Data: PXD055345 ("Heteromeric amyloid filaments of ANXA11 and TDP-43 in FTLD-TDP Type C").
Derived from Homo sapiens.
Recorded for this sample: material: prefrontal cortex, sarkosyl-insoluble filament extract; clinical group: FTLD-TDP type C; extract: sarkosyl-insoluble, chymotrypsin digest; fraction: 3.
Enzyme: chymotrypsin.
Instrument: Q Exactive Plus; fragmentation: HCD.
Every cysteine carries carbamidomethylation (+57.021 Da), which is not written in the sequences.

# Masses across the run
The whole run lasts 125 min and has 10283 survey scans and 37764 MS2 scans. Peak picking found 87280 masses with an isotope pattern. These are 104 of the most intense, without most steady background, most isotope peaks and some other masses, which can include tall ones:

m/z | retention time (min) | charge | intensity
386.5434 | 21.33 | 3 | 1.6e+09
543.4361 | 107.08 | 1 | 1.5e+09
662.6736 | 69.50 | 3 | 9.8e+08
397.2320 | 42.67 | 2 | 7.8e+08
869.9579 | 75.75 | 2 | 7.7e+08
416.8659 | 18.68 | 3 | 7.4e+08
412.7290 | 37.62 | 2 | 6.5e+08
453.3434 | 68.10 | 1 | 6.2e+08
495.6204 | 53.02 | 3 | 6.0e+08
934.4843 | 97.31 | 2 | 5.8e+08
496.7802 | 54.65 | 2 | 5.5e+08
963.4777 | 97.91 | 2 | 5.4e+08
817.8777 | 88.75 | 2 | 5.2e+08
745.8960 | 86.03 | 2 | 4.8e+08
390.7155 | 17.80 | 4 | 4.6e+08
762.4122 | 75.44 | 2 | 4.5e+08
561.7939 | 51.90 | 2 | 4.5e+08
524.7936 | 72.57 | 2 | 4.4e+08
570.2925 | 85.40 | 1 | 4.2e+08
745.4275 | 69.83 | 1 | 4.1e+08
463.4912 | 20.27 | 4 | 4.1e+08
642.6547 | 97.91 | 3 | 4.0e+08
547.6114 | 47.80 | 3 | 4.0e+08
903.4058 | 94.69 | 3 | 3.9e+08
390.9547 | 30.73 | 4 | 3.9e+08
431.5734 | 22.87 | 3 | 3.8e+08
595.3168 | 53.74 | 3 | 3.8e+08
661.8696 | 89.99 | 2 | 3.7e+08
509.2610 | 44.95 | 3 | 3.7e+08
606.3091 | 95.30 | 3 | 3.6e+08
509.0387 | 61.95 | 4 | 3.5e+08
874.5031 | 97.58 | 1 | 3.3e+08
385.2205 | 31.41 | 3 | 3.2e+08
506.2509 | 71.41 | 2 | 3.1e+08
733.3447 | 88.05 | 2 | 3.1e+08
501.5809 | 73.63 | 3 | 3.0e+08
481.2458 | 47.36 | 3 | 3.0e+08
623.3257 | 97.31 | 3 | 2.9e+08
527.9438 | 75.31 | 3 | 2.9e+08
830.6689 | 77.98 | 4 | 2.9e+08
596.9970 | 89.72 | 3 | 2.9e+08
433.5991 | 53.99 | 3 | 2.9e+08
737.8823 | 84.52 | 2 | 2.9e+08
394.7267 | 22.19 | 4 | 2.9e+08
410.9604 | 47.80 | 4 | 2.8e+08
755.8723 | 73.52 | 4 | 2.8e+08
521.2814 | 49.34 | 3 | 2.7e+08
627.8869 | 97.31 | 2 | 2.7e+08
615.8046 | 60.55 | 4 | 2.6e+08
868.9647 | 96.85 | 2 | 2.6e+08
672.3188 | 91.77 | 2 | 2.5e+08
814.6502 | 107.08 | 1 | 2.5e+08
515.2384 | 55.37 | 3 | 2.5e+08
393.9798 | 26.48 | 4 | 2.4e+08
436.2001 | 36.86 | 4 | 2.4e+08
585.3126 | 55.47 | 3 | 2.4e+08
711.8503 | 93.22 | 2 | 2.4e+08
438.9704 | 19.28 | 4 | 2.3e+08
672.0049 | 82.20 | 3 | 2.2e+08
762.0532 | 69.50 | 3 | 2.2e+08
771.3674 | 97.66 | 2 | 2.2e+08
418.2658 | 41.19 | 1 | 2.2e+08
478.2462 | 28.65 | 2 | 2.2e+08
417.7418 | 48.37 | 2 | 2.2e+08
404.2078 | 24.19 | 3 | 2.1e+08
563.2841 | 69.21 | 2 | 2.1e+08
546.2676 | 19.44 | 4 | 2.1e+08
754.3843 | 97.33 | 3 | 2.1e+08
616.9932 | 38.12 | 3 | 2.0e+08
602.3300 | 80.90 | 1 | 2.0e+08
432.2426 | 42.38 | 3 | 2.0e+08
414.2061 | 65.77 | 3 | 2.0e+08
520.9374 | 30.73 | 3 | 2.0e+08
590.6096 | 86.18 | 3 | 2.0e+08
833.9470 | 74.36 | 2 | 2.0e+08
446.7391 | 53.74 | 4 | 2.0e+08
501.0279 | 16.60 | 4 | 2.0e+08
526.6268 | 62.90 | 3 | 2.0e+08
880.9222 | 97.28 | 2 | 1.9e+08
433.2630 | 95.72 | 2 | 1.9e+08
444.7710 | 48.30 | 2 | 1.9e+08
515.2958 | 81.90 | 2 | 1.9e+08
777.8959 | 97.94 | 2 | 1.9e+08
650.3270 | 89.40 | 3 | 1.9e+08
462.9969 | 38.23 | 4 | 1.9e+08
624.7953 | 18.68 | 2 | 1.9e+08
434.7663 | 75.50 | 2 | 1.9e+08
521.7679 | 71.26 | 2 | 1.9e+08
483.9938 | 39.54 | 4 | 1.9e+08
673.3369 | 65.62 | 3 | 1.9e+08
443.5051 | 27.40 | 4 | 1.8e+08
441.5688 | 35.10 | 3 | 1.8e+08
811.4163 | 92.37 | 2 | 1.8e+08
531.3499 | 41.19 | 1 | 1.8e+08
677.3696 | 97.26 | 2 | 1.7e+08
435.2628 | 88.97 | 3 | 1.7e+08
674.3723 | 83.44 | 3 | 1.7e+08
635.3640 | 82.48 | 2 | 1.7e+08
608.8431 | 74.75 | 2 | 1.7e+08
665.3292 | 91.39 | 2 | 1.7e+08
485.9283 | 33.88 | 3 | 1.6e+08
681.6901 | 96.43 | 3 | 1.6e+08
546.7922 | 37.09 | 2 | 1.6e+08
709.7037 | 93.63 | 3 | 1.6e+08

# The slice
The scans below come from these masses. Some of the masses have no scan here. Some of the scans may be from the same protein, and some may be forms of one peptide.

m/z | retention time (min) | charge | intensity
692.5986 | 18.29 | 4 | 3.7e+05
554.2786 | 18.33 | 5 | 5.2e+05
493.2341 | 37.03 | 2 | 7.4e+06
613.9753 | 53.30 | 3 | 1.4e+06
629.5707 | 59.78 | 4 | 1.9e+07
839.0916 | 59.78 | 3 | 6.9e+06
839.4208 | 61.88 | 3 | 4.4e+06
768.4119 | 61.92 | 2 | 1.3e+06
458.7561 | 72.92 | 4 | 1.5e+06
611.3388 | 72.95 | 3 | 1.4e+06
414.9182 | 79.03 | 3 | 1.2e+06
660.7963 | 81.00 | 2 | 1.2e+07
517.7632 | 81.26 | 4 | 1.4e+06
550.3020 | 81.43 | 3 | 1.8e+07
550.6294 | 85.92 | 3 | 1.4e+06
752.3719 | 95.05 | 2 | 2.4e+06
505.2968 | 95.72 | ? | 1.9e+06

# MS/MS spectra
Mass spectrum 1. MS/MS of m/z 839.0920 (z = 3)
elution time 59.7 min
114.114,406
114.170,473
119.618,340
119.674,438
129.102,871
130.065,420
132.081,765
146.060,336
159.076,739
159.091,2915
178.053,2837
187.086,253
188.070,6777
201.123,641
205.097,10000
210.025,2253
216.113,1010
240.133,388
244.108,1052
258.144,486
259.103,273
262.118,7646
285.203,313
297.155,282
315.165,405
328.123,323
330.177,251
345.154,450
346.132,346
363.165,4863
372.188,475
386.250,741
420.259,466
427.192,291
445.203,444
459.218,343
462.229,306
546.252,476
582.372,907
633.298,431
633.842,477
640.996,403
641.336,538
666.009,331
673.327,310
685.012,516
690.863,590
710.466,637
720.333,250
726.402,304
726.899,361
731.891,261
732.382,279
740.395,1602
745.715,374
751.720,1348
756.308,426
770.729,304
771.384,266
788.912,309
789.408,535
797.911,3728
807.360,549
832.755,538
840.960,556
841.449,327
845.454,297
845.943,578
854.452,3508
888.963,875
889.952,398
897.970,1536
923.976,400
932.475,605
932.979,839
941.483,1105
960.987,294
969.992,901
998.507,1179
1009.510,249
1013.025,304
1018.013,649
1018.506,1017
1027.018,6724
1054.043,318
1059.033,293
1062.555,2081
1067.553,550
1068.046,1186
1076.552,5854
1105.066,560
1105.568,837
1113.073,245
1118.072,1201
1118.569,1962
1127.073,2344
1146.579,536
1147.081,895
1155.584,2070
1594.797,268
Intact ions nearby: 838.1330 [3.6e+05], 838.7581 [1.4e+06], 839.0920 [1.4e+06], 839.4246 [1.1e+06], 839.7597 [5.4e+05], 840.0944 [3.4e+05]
Peptide matches:
1) RKTPVKEPNSENVDISSGGGVTGW isolated at M+1: very high
From: Ras-related protein Rab-10 (RAB10, P61026)
Fragment annotation: 159.076 [internal-TG]; 159.091 [imm W]; 187.086 [y1-18]; 201.123 [internal-IS]; 205.097 [y1]; 240.133 [internal-KE-18]; 244.108 [y2-18]; 258.144 [internal-KE]; 259.103 [internal-SGGG]; 262.118 [y2]; 285.203 [b2]; 315.165 [internal-GGVT]; 345.154 [y3-18]; 363.165 [y3]; 386.250 [b3]; 420.259 [b7^2+]; 462.229 [y4]; 582.372 [b5]; 633.298 [y7]; 633.842 [b11^2+]; 690.863 [b12^2+]; 710.466 [b6]; 720.333 [y8]; 731.891 [b13-17^2+]; 740.395 [b13^2+]; 788.912 [b14-18^2+]; 789.408 [b14-18^2+ M+1]; 797.911 [b14^2+]; 807.360 [y9]; 832.755 [parent-18^3+]; 845.454 [b15-18^2+]; 845.943 [b15-17^2+]; 854.452 [b15^2+]; 888.963 [b16-18^2+]; 897.970 [b16^2+]; 932.475 [b17-18^2+]; 932.979 [b17-17^2+]; 941.483 [b17^2+]; 960.987 [b18-18^2+]; 969.992 [b18^2+]; 998.507 [b19^2+]; 1018.013 [b20-18^2+]; 1018.506 [b20-17^2+]; 1027.018 [b20^2+]; 1067.553 [b21-18^2+]; 1068.046 [b21-17^2+]; 1076.552 [b21^2+]; 1118.072 [b22-18^2+]; 1118.569 [b22-17^2+]; 1127.073 [b22^2+]; 1146.579 [b23-18^2+]; 1147.081 [b23-17^2+]; 1155.584 [b23^2+]

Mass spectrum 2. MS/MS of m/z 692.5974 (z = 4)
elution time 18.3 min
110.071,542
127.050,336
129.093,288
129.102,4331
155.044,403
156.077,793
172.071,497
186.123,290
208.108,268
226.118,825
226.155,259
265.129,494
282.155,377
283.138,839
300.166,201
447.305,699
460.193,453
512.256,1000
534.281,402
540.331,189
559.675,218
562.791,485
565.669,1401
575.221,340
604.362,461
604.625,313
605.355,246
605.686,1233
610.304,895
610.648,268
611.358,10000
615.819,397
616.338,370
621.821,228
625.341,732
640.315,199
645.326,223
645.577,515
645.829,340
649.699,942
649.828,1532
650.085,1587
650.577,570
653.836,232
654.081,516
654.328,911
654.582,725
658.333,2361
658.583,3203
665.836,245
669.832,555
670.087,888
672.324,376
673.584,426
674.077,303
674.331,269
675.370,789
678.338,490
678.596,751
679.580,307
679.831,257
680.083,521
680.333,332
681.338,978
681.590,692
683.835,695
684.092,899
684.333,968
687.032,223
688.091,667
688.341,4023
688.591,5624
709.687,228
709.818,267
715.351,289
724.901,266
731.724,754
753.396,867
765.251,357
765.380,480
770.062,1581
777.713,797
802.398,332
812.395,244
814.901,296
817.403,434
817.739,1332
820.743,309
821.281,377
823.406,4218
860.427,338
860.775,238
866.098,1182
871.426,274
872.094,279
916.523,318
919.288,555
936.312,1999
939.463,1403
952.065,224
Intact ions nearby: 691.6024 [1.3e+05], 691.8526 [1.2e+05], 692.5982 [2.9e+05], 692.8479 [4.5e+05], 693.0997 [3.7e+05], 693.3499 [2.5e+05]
Peptide matches:
1) GNKCDMDDKRVVPKGKGEQIAREH: very high
From: Ras-related protein Rab-10 (RAB10, P61026)
Fragment annotation: 110.071 [imm H]; 155.044 [b2-17]; 156.077 [y1]; 172.071 [b2]; 186.123 [internal-KG]; 226.155 [internal-PK]; 282.155 [b3-18]; 283.138 [b3-17]; 300.166 [b3]; 460.193 [b4]; 512.256 [y4]; 534.281 [y9^2+]; 562.791 [y10^2+]; 575.221 [b5]; 610.304 [b16^3+]; 611.358 [y16^3+]; 625.341 [y5]; 649.699 [y17^3+]; 649.828 [y22^4+]; 672.324 [b18^3+]; 675.370 [y12^2+]; 678.338 [y23^4+]; 688.091 [parent-18^4+]; 688.341 [parent-17^4+]; 688.591 [parent-17^4+ M+1]; 709.818 [b12^2+]; 724.901 [y13^2+]; 731.724 [y19^3+]; 753.396 [y6]; 770.062 [y20^3+]; 821.281 [b7]; 823.406 [y21^3+]; 866.098 [y22^3+]; 871.426 [b23^3+]; 916.523 [y16^2+]; 919.288 [b8-17]; 936.312 [b8]; 939.463 [y8]

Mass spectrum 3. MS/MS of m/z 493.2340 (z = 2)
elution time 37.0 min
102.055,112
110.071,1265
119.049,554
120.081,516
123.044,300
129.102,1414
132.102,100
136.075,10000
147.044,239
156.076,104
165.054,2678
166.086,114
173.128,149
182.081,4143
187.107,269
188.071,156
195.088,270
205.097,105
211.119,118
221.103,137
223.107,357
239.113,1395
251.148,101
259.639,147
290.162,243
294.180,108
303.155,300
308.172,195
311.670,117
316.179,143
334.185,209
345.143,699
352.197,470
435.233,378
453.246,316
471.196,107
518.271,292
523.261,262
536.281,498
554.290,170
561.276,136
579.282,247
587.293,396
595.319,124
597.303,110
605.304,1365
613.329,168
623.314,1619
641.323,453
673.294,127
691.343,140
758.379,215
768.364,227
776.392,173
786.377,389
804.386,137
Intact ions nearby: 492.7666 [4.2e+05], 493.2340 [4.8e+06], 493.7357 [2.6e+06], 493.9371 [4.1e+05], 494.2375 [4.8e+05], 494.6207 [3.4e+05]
Peptide matches:
1) HTITTSYY: very high
From: Ras-related protein Rab-10 (RAB10, P61026)
Fragment annotation: 110.071 [imm H]; 136.075 [imm Y]; 182.081 [y1]; 211.119 [a2]; 221.103 [b2-18]; 239.113 [b2]; 334.185 [b3-18]; 345.143 [y2]; 352.197 [b3]; 435.233 [b4-18]; 453.246 [b4]; 536.281 [b5-18]; 554.290 [b5]; 613.329 [a6]; 623.314 [b6-18]; 641.323 [b6]; 776.392 [a7]; 786.377 [b7-18]; 804.386 [b7]

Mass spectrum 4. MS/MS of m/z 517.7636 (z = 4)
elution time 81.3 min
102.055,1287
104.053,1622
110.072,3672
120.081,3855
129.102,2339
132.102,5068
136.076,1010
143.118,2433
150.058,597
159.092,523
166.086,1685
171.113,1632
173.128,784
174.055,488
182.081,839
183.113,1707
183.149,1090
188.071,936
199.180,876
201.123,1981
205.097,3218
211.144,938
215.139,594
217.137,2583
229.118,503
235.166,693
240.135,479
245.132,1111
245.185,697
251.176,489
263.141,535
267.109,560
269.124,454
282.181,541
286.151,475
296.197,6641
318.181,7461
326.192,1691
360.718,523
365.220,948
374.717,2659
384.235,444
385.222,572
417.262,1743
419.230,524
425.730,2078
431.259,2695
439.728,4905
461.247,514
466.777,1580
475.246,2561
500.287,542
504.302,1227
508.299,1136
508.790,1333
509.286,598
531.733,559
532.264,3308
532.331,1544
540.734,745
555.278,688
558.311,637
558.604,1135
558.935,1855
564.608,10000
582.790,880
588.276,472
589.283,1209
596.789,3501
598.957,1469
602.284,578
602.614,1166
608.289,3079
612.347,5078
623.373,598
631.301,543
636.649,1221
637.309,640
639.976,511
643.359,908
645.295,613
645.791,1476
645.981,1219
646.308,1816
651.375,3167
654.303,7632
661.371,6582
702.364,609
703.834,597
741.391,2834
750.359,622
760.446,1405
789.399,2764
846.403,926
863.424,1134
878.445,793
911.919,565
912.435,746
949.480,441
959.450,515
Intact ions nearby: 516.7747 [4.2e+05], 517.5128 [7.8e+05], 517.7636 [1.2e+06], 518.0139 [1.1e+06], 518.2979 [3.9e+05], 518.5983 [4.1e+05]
Peptide matches:
1) LRNIDEHANEDVERMLL isolated at M+1: very high
From: Ras-related protein Rab-10 (RAB10, P61026)
Fragment annotation: 102.055 [imm E]; 104.053 [imm M]; 110.072 [imm H]; 132.102 [y1]; 201.123 [internal-ID-28]; 217.137 [internal-ML-28]; 229.118 [internal-ID]; 245.132 [internal-ML]; 245.185 [y2]; 267.109 [internal-EH]; 286.151 [internal-ER]; 384.235 [b3]; 385.222 [internal-VER]; 439.728 [b7^2+]; 475.246 [b8^2+]; 532.264 [b9^2+]; 532.331 [y4]; 564.608 [b14^3+]; 588.276 [b10-17^2+]; 596.789 [b10^2+]; 608.289 [b15^3+]; 612.347 [b5]; 643.359 [y5-18]; 645.295 [b11-18^2+]; 645.791 [b11-17^2+]; 645.981 [b16^3+]; 654.303 [b11^2+]; 661.371 [y5]; 703.834 [b12^2+]; 741.391 [b6]; 760.446 [y6]; 846.403 [b14^2+]; 878.445 [b7]; 911.919 [b15^2+]; 949.480 [b8]

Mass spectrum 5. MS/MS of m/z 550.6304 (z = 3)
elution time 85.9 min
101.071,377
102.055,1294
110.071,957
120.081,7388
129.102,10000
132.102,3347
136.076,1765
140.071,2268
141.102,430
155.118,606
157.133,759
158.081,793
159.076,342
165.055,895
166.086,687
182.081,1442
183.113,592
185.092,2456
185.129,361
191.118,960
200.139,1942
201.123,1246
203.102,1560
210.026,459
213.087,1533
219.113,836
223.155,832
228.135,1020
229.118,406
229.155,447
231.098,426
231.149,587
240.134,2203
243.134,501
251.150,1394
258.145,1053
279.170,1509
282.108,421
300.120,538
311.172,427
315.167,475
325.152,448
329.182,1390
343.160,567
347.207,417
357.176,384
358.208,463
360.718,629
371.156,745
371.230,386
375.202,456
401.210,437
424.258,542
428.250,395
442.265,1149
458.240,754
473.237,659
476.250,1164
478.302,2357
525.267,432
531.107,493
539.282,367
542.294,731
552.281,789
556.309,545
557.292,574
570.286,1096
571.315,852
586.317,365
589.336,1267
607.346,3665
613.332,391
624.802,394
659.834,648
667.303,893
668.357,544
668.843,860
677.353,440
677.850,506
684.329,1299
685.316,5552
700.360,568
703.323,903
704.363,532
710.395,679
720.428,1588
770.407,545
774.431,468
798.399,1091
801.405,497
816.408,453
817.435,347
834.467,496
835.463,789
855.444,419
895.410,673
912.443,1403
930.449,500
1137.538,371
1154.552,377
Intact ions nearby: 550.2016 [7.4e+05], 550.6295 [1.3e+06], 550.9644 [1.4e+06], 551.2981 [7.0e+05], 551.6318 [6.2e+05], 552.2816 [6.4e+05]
Peptide matches:
1) ETSAKAN(deam)INIEKAFL: very high
From: Ras-related protein Rab-10 (RAB10, P61026)
Fragment annotation: 102.055 [a1]; 120.081 [imm F]; 132.102 [y1]; 203.102 [a2]; 213.087 [b2-18]; 231.098 [b2]; 279.170 [y2]; 300.120 [b3-18]; 311.172 [internal-EKA-18]; 315.167 [internal-KAN(deam)]; 329.182 [internal-EKA]; 343.160 [b7-18^2+]; 347.207 [internal-KAF]; 357.176 [internal-NIE]; 358.208 [internal-SAKA]; 360.718 [y6^2+]; 371.156 [b4-18]; 371.230 [internal-IEK]; 428.250 [internal-KAN(deam)I]; 442.265 [internal-IEKA]; 476.250 [internal-EKAF]; 478.302 [y4]; 570.286 [b6-18]; 589.336 [y5-18]; 607.346 [y5]; 677.353 [b13-18^2+]; 677.850 [b13-17^2+]; 685.316 [b7-18]; 703.323 [b7]; 710.395 [y13^2+]; 720.428 [y6]; 798.399 [b8-18]; 816.408 [b8]; 817.435 [y7-17]; 834.467 [y7]; 912.443 [b9-18]; 930.449 [b9]

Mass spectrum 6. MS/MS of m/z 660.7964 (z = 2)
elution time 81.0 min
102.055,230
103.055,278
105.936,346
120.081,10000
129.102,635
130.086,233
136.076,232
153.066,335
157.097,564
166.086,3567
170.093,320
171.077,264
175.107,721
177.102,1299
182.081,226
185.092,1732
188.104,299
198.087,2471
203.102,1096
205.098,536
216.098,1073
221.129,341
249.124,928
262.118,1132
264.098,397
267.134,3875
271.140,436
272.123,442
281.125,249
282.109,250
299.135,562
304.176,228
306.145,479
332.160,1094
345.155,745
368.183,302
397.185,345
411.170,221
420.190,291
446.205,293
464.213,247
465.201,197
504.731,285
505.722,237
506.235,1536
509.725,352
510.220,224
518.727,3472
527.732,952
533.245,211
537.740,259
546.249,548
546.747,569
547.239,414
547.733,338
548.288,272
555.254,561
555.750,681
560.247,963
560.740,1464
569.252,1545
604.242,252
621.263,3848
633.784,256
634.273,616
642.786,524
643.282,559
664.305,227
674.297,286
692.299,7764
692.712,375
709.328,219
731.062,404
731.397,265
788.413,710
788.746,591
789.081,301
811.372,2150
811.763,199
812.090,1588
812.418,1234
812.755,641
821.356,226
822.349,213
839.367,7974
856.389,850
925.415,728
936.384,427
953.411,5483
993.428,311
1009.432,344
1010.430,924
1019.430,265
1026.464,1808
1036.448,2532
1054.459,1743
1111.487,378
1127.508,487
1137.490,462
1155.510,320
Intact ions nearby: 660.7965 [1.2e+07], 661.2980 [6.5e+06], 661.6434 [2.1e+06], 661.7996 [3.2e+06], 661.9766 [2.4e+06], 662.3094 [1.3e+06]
Peptide matches:
1) RFSDDAFNTTF: very high
From: Ras-related protein Rab-10 (RAB10, P61026)
Fragment annotation: 120.081 [imm F]; 166.086 [y1]; 175.107 [internal-TT-28]; 185.092 [internal-TT-18]; 188.104 [internal-NT-28]; 198.087 [internal-NT-18]; 203.102 [internal-TT]; 216.098 [internal-NT]; 249.124 [y2-18]; 262.118 [internal-FN]; 267.134 [y2]; 304.176 [b2]; 368.183 [y3]; 420.190 [b7^2+]; 464.213 [y4-18]; 465.201 [y4-17]; 506.235 [b4]; 518.727 [b9-18^2+]; 527.732 [b9^2+]; 569.252 [b10-18^2+]; 604.242 [b5-17]; 621.263 [b5]; 664.305 [a6]; 692.299 [b6]; 811.372 [a7]; 821.356 [b7-18]; 822.349 [b7-17]; 839.367 [b7]; 925.415 [a8]; 936.384 [b8-17]; 953.411 [b8]; 1026.464 [a9]; 1036.448 [b9-18]; 1054.459 [b9]; 1127.508 [a10]; 1137.490 [b10-18]; 1155.510 [b10]

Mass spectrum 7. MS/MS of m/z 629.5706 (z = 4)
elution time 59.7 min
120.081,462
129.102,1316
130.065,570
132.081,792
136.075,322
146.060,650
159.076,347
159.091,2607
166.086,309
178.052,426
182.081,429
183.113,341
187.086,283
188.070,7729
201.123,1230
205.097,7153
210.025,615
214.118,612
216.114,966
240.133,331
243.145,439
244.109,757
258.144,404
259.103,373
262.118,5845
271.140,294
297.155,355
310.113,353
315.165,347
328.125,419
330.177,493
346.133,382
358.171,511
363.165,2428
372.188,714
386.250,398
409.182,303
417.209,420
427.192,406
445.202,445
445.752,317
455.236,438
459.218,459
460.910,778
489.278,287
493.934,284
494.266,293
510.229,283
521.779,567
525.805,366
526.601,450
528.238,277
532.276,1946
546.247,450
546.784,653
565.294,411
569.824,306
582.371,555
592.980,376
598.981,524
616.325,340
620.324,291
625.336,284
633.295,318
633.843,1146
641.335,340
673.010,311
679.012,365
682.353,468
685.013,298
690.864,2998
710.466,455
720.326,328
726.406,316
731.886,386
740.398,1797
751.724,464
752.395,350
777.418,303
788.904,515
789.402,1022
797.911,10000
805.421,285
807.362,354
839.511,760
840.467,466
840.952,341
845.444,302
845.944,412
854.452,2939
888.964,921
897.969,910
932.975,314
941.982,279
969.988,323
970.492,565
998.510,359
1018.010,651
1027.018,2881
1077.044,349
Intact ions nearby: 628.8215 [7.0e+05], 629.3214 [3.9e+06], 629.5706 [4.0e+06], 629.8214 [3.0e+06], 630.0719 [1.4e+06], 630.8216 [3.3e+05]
Peptide matches:
1) RKTPVKEPNSENVDISSGGGVTGW isolated at M+1: very high
From: Ras-related protein Rab-10 (RAB10, P61026)
Fragment annotation: 159.076 [internal-TG]; 159.091 [imm W]; 183.113 [internal-IS-18]; 187.086 [y1-18]; 201.123 [internal-IS]; 205.097 [y1]; 214.118 [internal-NV]; 240.133 [internal-KE-18]; 244.109 [y2-18]; 258.144 [internal-KE]; 259.103 [internal-SGGG]; 262.118 [y2]; 271.140 [internal-GGGV]; 315.165 [internal-GGVT]; 363.165 [y3]; 386.250 [b3]; 460.910 [b12^3+]; 493.934 [b13^3+]; 494.266 [b13^3+ M+1]; 525.805 [b9^2+]; 532.276 [b14^3+]; 582.371 [b5]; 598.981 [b16^3+]; 625.336 [b11-17^2+]; 633.295 [y7]; 633.843 [b11^2+]; 682.353 [b12-17^2+]; 685.013 [b20^3+]; 690.864 [b12^2+]; 710.466 [b6]; 720.326 [y8]; 731.886 [b13-17^2+]; 740.398 [b13^2+]; 751.724 [b22^3+]; 788.904 [b14-18^2+]; 789.402 [b14-17^2+]; 797.911 [b14^2+]; 807.362 [y9]; 839.511 [b7]; 845.444 [b15-18^2+]; 845.944 [b15-17^2+]; 854.452 [b15^2+]; 888.964 [b16-18^2+]; 897.969 [b16^2+]; 932.975 [b17-17^2+]; 969.988 [b18^2+]; 970.492 [b18^2+ M+1]; 998.510 [b19^2+]; 1018.010 [b20-18^2+]; 1027.018 [b20^2+]

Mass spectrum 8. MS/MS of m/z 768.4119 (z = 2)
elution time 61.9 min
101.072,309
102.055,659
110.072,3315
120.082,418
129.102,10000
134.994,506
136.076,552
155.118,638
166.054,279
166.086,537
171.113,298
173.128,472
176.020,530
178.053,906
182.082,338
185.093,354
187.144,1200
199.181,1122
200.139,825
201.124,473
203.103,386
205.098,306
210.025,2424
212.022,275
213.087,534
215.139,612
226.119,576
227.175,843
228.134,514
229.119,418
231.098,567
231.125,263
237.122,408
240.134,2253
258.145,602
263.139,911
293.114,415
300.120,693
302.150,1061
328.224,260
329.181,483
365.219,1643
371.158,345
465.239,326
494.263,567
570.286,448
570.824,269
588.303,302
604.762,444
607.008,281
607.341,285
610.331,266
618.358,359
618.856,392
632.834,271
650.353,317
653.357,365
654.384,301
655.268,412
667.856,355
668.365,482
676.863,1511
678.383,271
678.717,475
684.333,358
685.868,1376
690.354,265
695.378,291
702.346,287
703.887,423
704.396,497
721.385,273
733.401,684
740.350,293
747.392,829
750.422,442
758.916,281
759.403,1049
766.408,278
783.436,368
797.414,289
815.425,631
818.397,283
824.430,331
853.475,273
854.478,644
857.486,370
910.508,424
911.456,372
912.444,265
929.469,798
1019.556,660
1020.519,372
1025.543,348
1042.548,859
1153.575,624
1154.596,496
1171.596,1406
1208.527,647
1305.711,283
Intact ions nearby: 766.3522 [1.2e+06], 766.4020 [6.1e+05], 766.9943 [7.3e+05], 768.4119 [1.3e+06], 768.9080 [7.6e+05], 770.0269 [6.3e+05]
Relative to scan 5, this peptide measures about 114.06 Da lighter. The peaks in common include that scan's b2. Moved by the same mass, divided by the ion's charge: scan 5's b8 to 702.346 (b7 here), y13^2+ to 653.357 (y12^2+ here).
Peptide matches:
1) ETSAKANINIEKAF: high
From: Ras-related protein Rab-10 (RAB10, P61026)
Fragment annotation: 102.055 [a1]; 120.082 [imm F]; 166.086 [y1]; 203.103 [a2]; 213.087 [b2-18]; 231.098 [b2]; 237.122 [y2]; 300.120 [b3-18]; 329.181 [internal-EKA]; 365.219 [y3]; 371.158 [b4-18]; 465.239 [b9^2+]; 494.263 [y4]; 570.286 [b6-18]; 588.303 [b6]; 607.341 [y5]; 650.353 [b12^2+]; 653.357 [y12^2+]; 676.863 [b13-18^2+]; 684.333 [b7-18]; 685.868 [b13^2+]; 695.378 [y13-17^2+]; 702.346 [b7]; 703.887 [y13^2+]; 721.385 [y6]; 759.403 [parent-18^2+]; 797.414 [b8-18]; 815.425 [b8]; 911.456 [b9-18]; 912.444 [b9-17]; 929.469 [b9]; 1019.556 [y9]; 1025.543 [b10-17]; 1042.548 [b10]; 1153.575 [b11-18]; 1171.596 [b11]; 1305.711 [y12]

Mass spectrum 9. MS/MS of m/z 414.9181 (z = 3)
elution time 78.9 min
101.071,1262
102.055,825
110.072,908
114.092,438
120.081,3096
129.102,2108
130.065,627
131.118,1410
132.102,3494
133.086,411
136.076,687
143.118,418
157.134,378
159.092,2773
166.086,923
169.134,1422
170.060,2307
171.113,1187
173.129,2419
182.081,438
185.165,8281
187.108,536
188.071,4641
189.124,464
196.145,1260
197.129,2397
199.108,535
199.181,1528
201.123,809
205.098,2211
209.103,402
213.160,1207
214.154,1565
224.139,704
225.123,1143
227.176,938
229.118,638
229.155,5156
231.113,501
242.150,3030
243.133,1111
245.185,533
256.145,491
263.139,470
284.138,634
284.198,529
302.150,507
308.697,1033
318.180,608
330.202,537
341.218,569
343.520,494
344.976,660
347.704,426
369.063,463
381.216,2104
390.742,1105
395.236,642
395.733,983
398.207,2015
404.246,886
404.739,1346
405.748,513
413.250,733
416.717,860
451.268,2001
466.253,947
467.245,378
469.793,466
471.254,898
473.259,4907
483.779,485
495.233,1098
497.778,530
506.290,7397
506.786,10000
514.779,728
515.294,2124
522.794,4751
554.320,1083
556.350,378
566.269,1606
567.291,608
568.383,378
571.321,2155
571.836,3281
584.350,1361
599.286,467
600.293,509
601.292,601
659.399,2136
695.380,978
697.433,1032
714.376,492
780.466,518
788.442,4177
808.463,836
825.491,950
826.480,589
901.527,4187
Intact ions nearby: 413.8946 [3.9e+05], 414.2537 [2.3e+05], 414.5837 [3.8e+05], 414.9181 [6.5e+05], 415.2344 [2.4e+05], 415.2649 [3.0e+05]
Peptide matches:
1) VLQLEGRKLW isolated at M+1: very high
From: Ribosomal oxygenase 1 (RIOX1, Q9H6W3)
Fragment annotation: 101.071 [imm Q]; 102.055 [imm E]; 159.092 [imm W]; 185.165 [a2]; 205.098 [y1]; 213.160 [b2]; 318.180 [y2]; 330.202 [y5^2+]; 341.218 [b3]; 451.268 [y7^2+]; 506.290 [y8-18^2+]; 506.786 [y8-17^2+]; 515.294 [y8^2+]; 571.836 [y9^2+]; 659.399 [y5]; 788.442 [y6]; 901.527 [y7]

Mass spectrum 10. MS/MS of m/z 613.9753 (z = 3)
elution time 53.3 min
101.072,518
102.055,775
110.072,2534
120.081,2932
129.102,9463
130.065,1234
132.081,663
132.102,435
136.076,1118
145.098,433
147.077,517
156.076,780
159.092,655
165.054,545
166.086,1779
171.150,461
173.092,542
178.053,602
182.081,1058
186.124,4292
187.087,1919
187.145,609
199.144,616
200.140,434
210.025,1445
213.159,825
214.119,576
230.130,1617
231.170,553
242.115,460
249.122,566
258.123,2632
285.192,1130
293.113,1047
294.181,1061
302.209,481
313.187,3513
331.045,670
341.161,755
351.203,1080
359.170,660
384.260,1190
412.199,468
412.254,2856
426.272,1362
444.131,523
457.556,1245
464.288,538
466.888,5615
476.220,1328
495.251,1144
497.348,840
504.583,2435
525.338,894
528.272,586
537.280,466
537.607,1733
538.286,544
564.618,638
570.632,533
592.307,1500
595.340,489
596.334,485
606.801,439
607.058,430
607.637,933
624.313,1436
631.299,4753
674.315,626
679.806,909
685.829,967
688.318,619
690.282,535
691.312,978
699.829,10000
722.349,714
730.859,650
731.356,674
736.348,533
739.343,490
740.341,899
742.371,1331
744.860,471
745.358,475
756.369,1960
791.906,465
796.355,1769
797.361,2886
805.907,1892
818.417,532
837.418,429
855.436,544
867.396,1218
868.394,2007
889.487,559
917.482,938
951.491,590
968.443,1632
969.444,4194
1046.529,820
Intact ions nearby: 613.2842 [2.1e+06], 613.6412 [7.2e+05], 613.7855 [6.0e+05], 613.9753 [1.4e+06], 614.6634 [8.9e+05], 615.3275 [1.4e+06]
Peptide matches: no peptide assigned

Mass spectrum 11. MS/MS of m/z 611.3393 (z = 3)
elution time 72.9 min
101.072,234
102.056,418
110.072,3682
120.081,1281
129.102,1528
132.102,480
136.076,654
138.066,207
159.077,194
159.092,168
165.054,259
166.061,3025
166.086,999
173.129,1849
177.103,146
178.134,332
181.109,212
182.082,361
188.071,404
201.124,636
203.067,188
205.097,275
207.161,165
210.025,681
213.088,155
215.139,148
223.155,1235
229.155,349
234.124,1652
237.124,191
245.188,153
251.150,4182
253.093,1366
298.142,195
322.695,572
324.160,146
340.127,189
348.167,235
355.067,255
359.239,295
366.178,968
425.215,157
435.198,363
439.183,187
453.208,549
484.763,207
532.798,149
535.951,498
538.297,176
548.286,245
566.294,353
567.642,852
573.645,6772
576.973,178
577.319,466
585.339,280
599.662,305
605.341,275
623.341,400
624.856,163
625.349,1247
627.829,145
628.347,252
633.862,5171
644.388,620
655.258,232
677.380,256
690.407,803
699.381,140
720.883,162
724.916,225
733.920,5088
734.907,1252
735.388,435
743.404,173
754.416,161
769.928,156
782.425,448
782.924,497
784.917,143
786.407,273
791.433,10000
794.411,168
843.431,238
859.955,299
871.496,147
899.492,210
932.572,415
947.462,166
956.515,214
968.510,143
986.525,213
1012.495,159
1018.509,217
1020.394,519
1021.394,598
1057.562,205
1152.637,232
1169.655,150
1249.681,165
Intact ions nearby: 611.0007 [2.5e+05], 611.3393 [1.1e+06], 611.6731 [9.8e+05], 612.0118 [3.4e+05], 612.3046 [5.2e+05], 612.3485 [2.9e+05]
Peptide matches:
1) IHDSLPPVLTDRERAL: very high
From: Ribosomal oxygenase 1 (RIOX1, Q9H6W3)
Fragment annotation: 102.056 [imm E]; 110.072 [imm H]; 132.102 [y1]; 173.129 [internal-SL-28]; 201.124 [internal-SL]; 203.067 [internal-DS]; 215.139 [internal-LT]; 223.155 [a2]; 251.150 [b2]; 253.093 [internal-HD]; 322.695 [y5^2+]; 340.127 [internal-HDS]; 348.167 [b3-18]; 359.239 [y3]; 366.178 [b3]; 425.215 [a4]; 435.198 [b4-18]; 453.208 [b4]; 538.297 [a5]; 548.286 [b5-18]; 566.294 [b5]; 573.645 [y15^3+]; 585.339 [y10^2+]; 605.341 [parent-18^3+]; 623.341 [internal-PPVLTD]; 624.856 [y11-18^2+]; 625.349 [y11-17^2+]; 633.862 [y11^2+]; 644.388 [y5]; 690.407 [y12^2+]; 724.916 [y13-18^2+]; 733.920 [y13^2+]; 782.425 [y14-18^2+]; 782.924 [y14-17^2+]; 791.433 [y14^2+]; 843.431 [y7-17]; 859.955 [y15^2+]; 956.515 [y8-17]; 1152.637 [y10-17]; 1169.655 [y10]; 1249.681 [y11-17]
Probably mixed in: TERLQASISAF [z=2] - 166.086 [y1]; 237.124 [y2]; 699.381 [b6]; 786.407 [b7]; 899.492 [b8]; 986.525 [b9]; 1057.562 [b10]

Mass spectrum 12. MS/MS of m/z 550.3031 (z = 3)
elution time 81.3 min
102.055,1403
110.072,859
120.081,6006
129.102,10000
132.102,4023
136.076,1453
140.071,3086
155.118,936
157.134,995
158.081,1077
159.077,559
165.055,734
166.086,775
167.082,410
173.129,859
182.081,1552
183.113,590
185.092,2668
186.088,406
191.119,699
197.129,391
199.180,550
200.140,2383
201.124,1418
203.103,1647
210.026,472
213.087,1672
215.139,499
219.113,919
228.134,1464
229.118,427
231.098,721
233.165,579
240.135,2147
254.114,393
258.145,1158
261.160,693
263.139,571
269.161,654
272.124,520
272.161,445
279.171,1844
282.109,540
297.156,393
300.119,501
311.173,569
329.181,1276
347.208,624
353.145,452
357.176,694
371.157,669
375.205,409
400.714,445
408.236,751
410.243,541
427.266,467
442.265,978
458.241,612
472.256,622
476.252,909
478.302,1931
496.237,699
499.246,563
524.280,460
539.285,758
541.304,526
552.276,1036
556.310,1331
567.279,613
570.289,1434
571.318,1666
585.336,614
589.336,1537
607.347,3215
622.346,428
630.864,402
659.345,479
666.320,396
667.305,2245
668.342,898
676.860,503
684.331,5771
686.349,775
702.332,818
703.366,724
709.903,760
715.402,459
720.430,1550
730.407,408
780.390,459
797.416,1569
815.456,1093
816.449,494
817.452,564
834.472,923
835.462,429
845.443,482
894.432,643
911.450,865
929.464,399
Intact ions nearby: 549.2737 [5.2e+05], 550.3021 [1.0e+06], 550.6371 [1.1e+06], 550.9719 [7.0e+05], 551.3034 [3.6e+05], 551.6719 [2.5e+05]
Relative to scan 5, this peptide measures about 0.98 Da lighter. Shared peaks include that scan's b2, y1, y2, y4, y5, y6 and y7. Moved by the same mass, divided by the ion's charge: that scan's b9 to 929.464, y13^2+ to 709.903.
Peptide matches:
1) ETSAKANINIEKAFL: very high
From: Ras-related protein Rab-10 (RAB10, P61026)
Fragment annotation: 102.055 [a1]; 120.081 [imm F]; 132.102 [y1]; 203.103 [a2]; 213.087 [b2-18]; 231.098 [b2]; 261.160 [y2-18]; 279.171 [y2]; 300.119 [b3-18]; 311.173 [internal-EKA-18]; 329.181 [internal-EKA]; 347.208 [internal-KAF]; 357.176 [internal-NIE]; 371.157 [b4-18]; 427.266 [internal-KANI]; 442.265 [internal-IEKA]; 476.252 [internal-EKAF]; 478.302 [y4]; 499.246 [b5-18]; 570.289 [b6-18]; 589.336 [y5-18]; 607.347 [y5]; 630.864 [y11^2+]; 676.860 [b13-18^2+]; 684.331 [b7-18]; 709.903 [y13^2+]; 720.430 [y6]; 797.416 [b8-18]; 817.452 [y7-17]; 834.472 [y7]; 911.450 [b9-18]; 929.464 [b9]

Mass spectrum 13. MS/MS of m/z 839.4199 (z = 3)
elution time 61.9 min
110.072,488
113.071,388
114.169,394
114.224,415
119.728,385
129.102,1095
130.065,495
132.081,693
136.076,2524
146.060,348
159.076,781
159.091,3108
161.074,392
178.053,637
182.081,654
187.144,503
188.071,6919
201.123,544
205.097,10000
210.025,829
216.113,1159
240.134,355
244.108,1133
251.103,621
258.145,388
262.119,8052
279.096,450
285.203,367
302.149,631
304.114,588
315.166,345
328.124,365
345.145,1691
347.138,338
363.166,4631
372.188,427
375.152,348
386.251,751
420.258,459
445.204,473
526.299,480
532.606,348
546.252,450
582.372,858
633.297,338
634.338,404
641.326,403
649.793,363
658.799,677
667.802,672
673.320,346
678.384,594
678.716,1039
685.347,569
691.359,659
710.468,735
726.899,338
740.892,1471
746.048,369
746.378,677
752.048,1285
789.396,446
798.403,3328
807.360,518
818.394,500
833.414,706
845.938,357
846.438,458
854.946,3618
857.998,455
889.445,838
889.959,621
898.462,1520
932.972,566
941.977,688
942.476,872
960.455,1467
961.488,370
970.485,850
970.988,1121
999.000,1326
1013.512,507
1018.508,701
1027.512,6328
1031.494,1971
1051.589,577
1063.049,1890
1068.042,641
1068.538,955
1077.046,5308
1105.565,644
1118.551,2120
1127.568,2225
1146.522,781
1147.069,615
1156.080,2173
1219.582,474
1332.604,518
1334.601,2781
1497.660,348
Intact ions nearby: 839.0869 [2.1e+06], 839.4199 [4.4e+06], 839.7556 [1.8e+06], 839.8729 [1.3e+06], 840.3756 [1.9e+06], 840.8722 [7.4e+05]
Peptide matches:
1) RKTPVKEPN(deam)SENVDISSGGGVTGW isolated at M+1: high
From: Ras-related protein Rab-10 (RAB10, P61026)
Fragment annotation: 159.076 [internal-TG]; 159.091 [imm W]; 201.123 [internal-IS]; 205.097 [y1]; 240.134 [internal-KE-18]; 244.108 [y2-18]; 258.145 [internal-KE]; 262.119 [y2]; 285.203 [b2]; 315.166 [internal-GGVT]; 363.166 [y3]; 386.251 [b3]; 420.258 [b7^2+]; 526.299 [b9^2+]; 582.372 [b5]; 633.297 [y7]; 634.338 [b11^2+]; 691.359 [b12^2+]; 710.468 [b6]; 740.892 [b13^2+]; 789.396 [b14-18^2+]; 798.403 [b14^2+]; 807.360 [y9]; 833.414 [parent-17^3+]; 845.938 [b15-18^2+]; 846.438 [b15-17^2+]; 854.946 [b15^2+]; 898.462 [b16^2+]; 932.972 [b17-18^2+]; 941.977 [b17^2+]; 942.476 [b17^2+ M+1]; 961.488 [b18-18^2+]; 970.485 [b18^2+]; 970.988 [b18^2+ M+1]; 999.000 [b19^2+]; 1018.508 [b20-18^2+]; 1027.512 [b20^2+]; 1051.589 [b9]; 1068.042 [b21-18^2+]; 1068.538 [b21-17^2+]; 1077.046 [b21^2+]; 1127.568 [b22^2+]; 1147.069 [b23-18^2+]; 1156.080 [b23^2+]

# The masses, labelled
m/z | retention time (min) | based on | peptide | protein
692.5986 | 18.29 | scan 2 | GNKCDMDDKRVVPKGKGEQIAREH | RAB10
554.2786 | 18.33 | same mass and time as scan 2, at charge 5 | GNKCDMDDKRVVPKGKGEQIAREH | RAB10
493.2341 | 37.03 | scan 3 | HTITTSYY | RAB10
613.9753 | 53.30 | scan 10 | unknown | -
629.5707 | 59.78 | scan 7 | RKTPVKEPNSENVDISSGGGVTGW isolated at M+1 | RAB10
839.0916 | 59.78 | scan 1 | RKTPVKEPNSENVDISSGGGVTGW isolated at M+1 | RAB10
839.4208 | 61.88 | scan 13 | RKTPVKEPN(deam)SENVDISSGGGVTGW isolated at M+1 | RAB10
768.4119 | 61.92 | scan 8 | ETSAKANINIEKAF | RAB10
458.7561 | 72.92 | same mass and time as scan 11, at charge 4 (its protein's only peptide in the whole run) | IHDSLPPVLTDRERAL | RIOX1 (rests on one peptide)
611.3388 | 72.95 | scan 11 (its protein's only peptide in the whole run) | IHDSLPPVLTDRERAL | RIOX1 (rests on one peptide)
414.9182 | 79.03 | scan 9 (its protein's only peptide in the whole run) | VLQLEGRKLW isolated at M+1 | RIOX1 (rests on one peptide)
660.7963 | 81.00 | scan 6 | RFSDDAFNTTF | RAB10
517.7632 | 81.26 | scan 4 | LRNIDEHANEDVERMLL isolated at M+1 | RAB10
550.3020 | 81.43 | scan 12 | ETSAKANINIEKAFL | RAB10
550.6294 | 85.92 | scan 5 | ETSAKAN(deam)INIEKAFL | RAB10
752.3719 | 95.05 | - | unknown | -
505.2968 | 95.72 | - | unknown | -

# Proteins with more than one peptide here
- Scans 1, 2, 3, 4, 5, 6, 7, 8, 12 and 13: 7 peptides of Ras-related protein Rab-10 (RAB10, P61026). These scans cover residues 28-38, 72-79, 104-144, 150-164 and 172-195 of its 200 residues.
- Scans 9 and 11: 2 peptides of Ribosomal oxygenase 1 (RIOX1, Q9H6W3). These scans cover residues 348-357 and 506-521 of its 641 residues.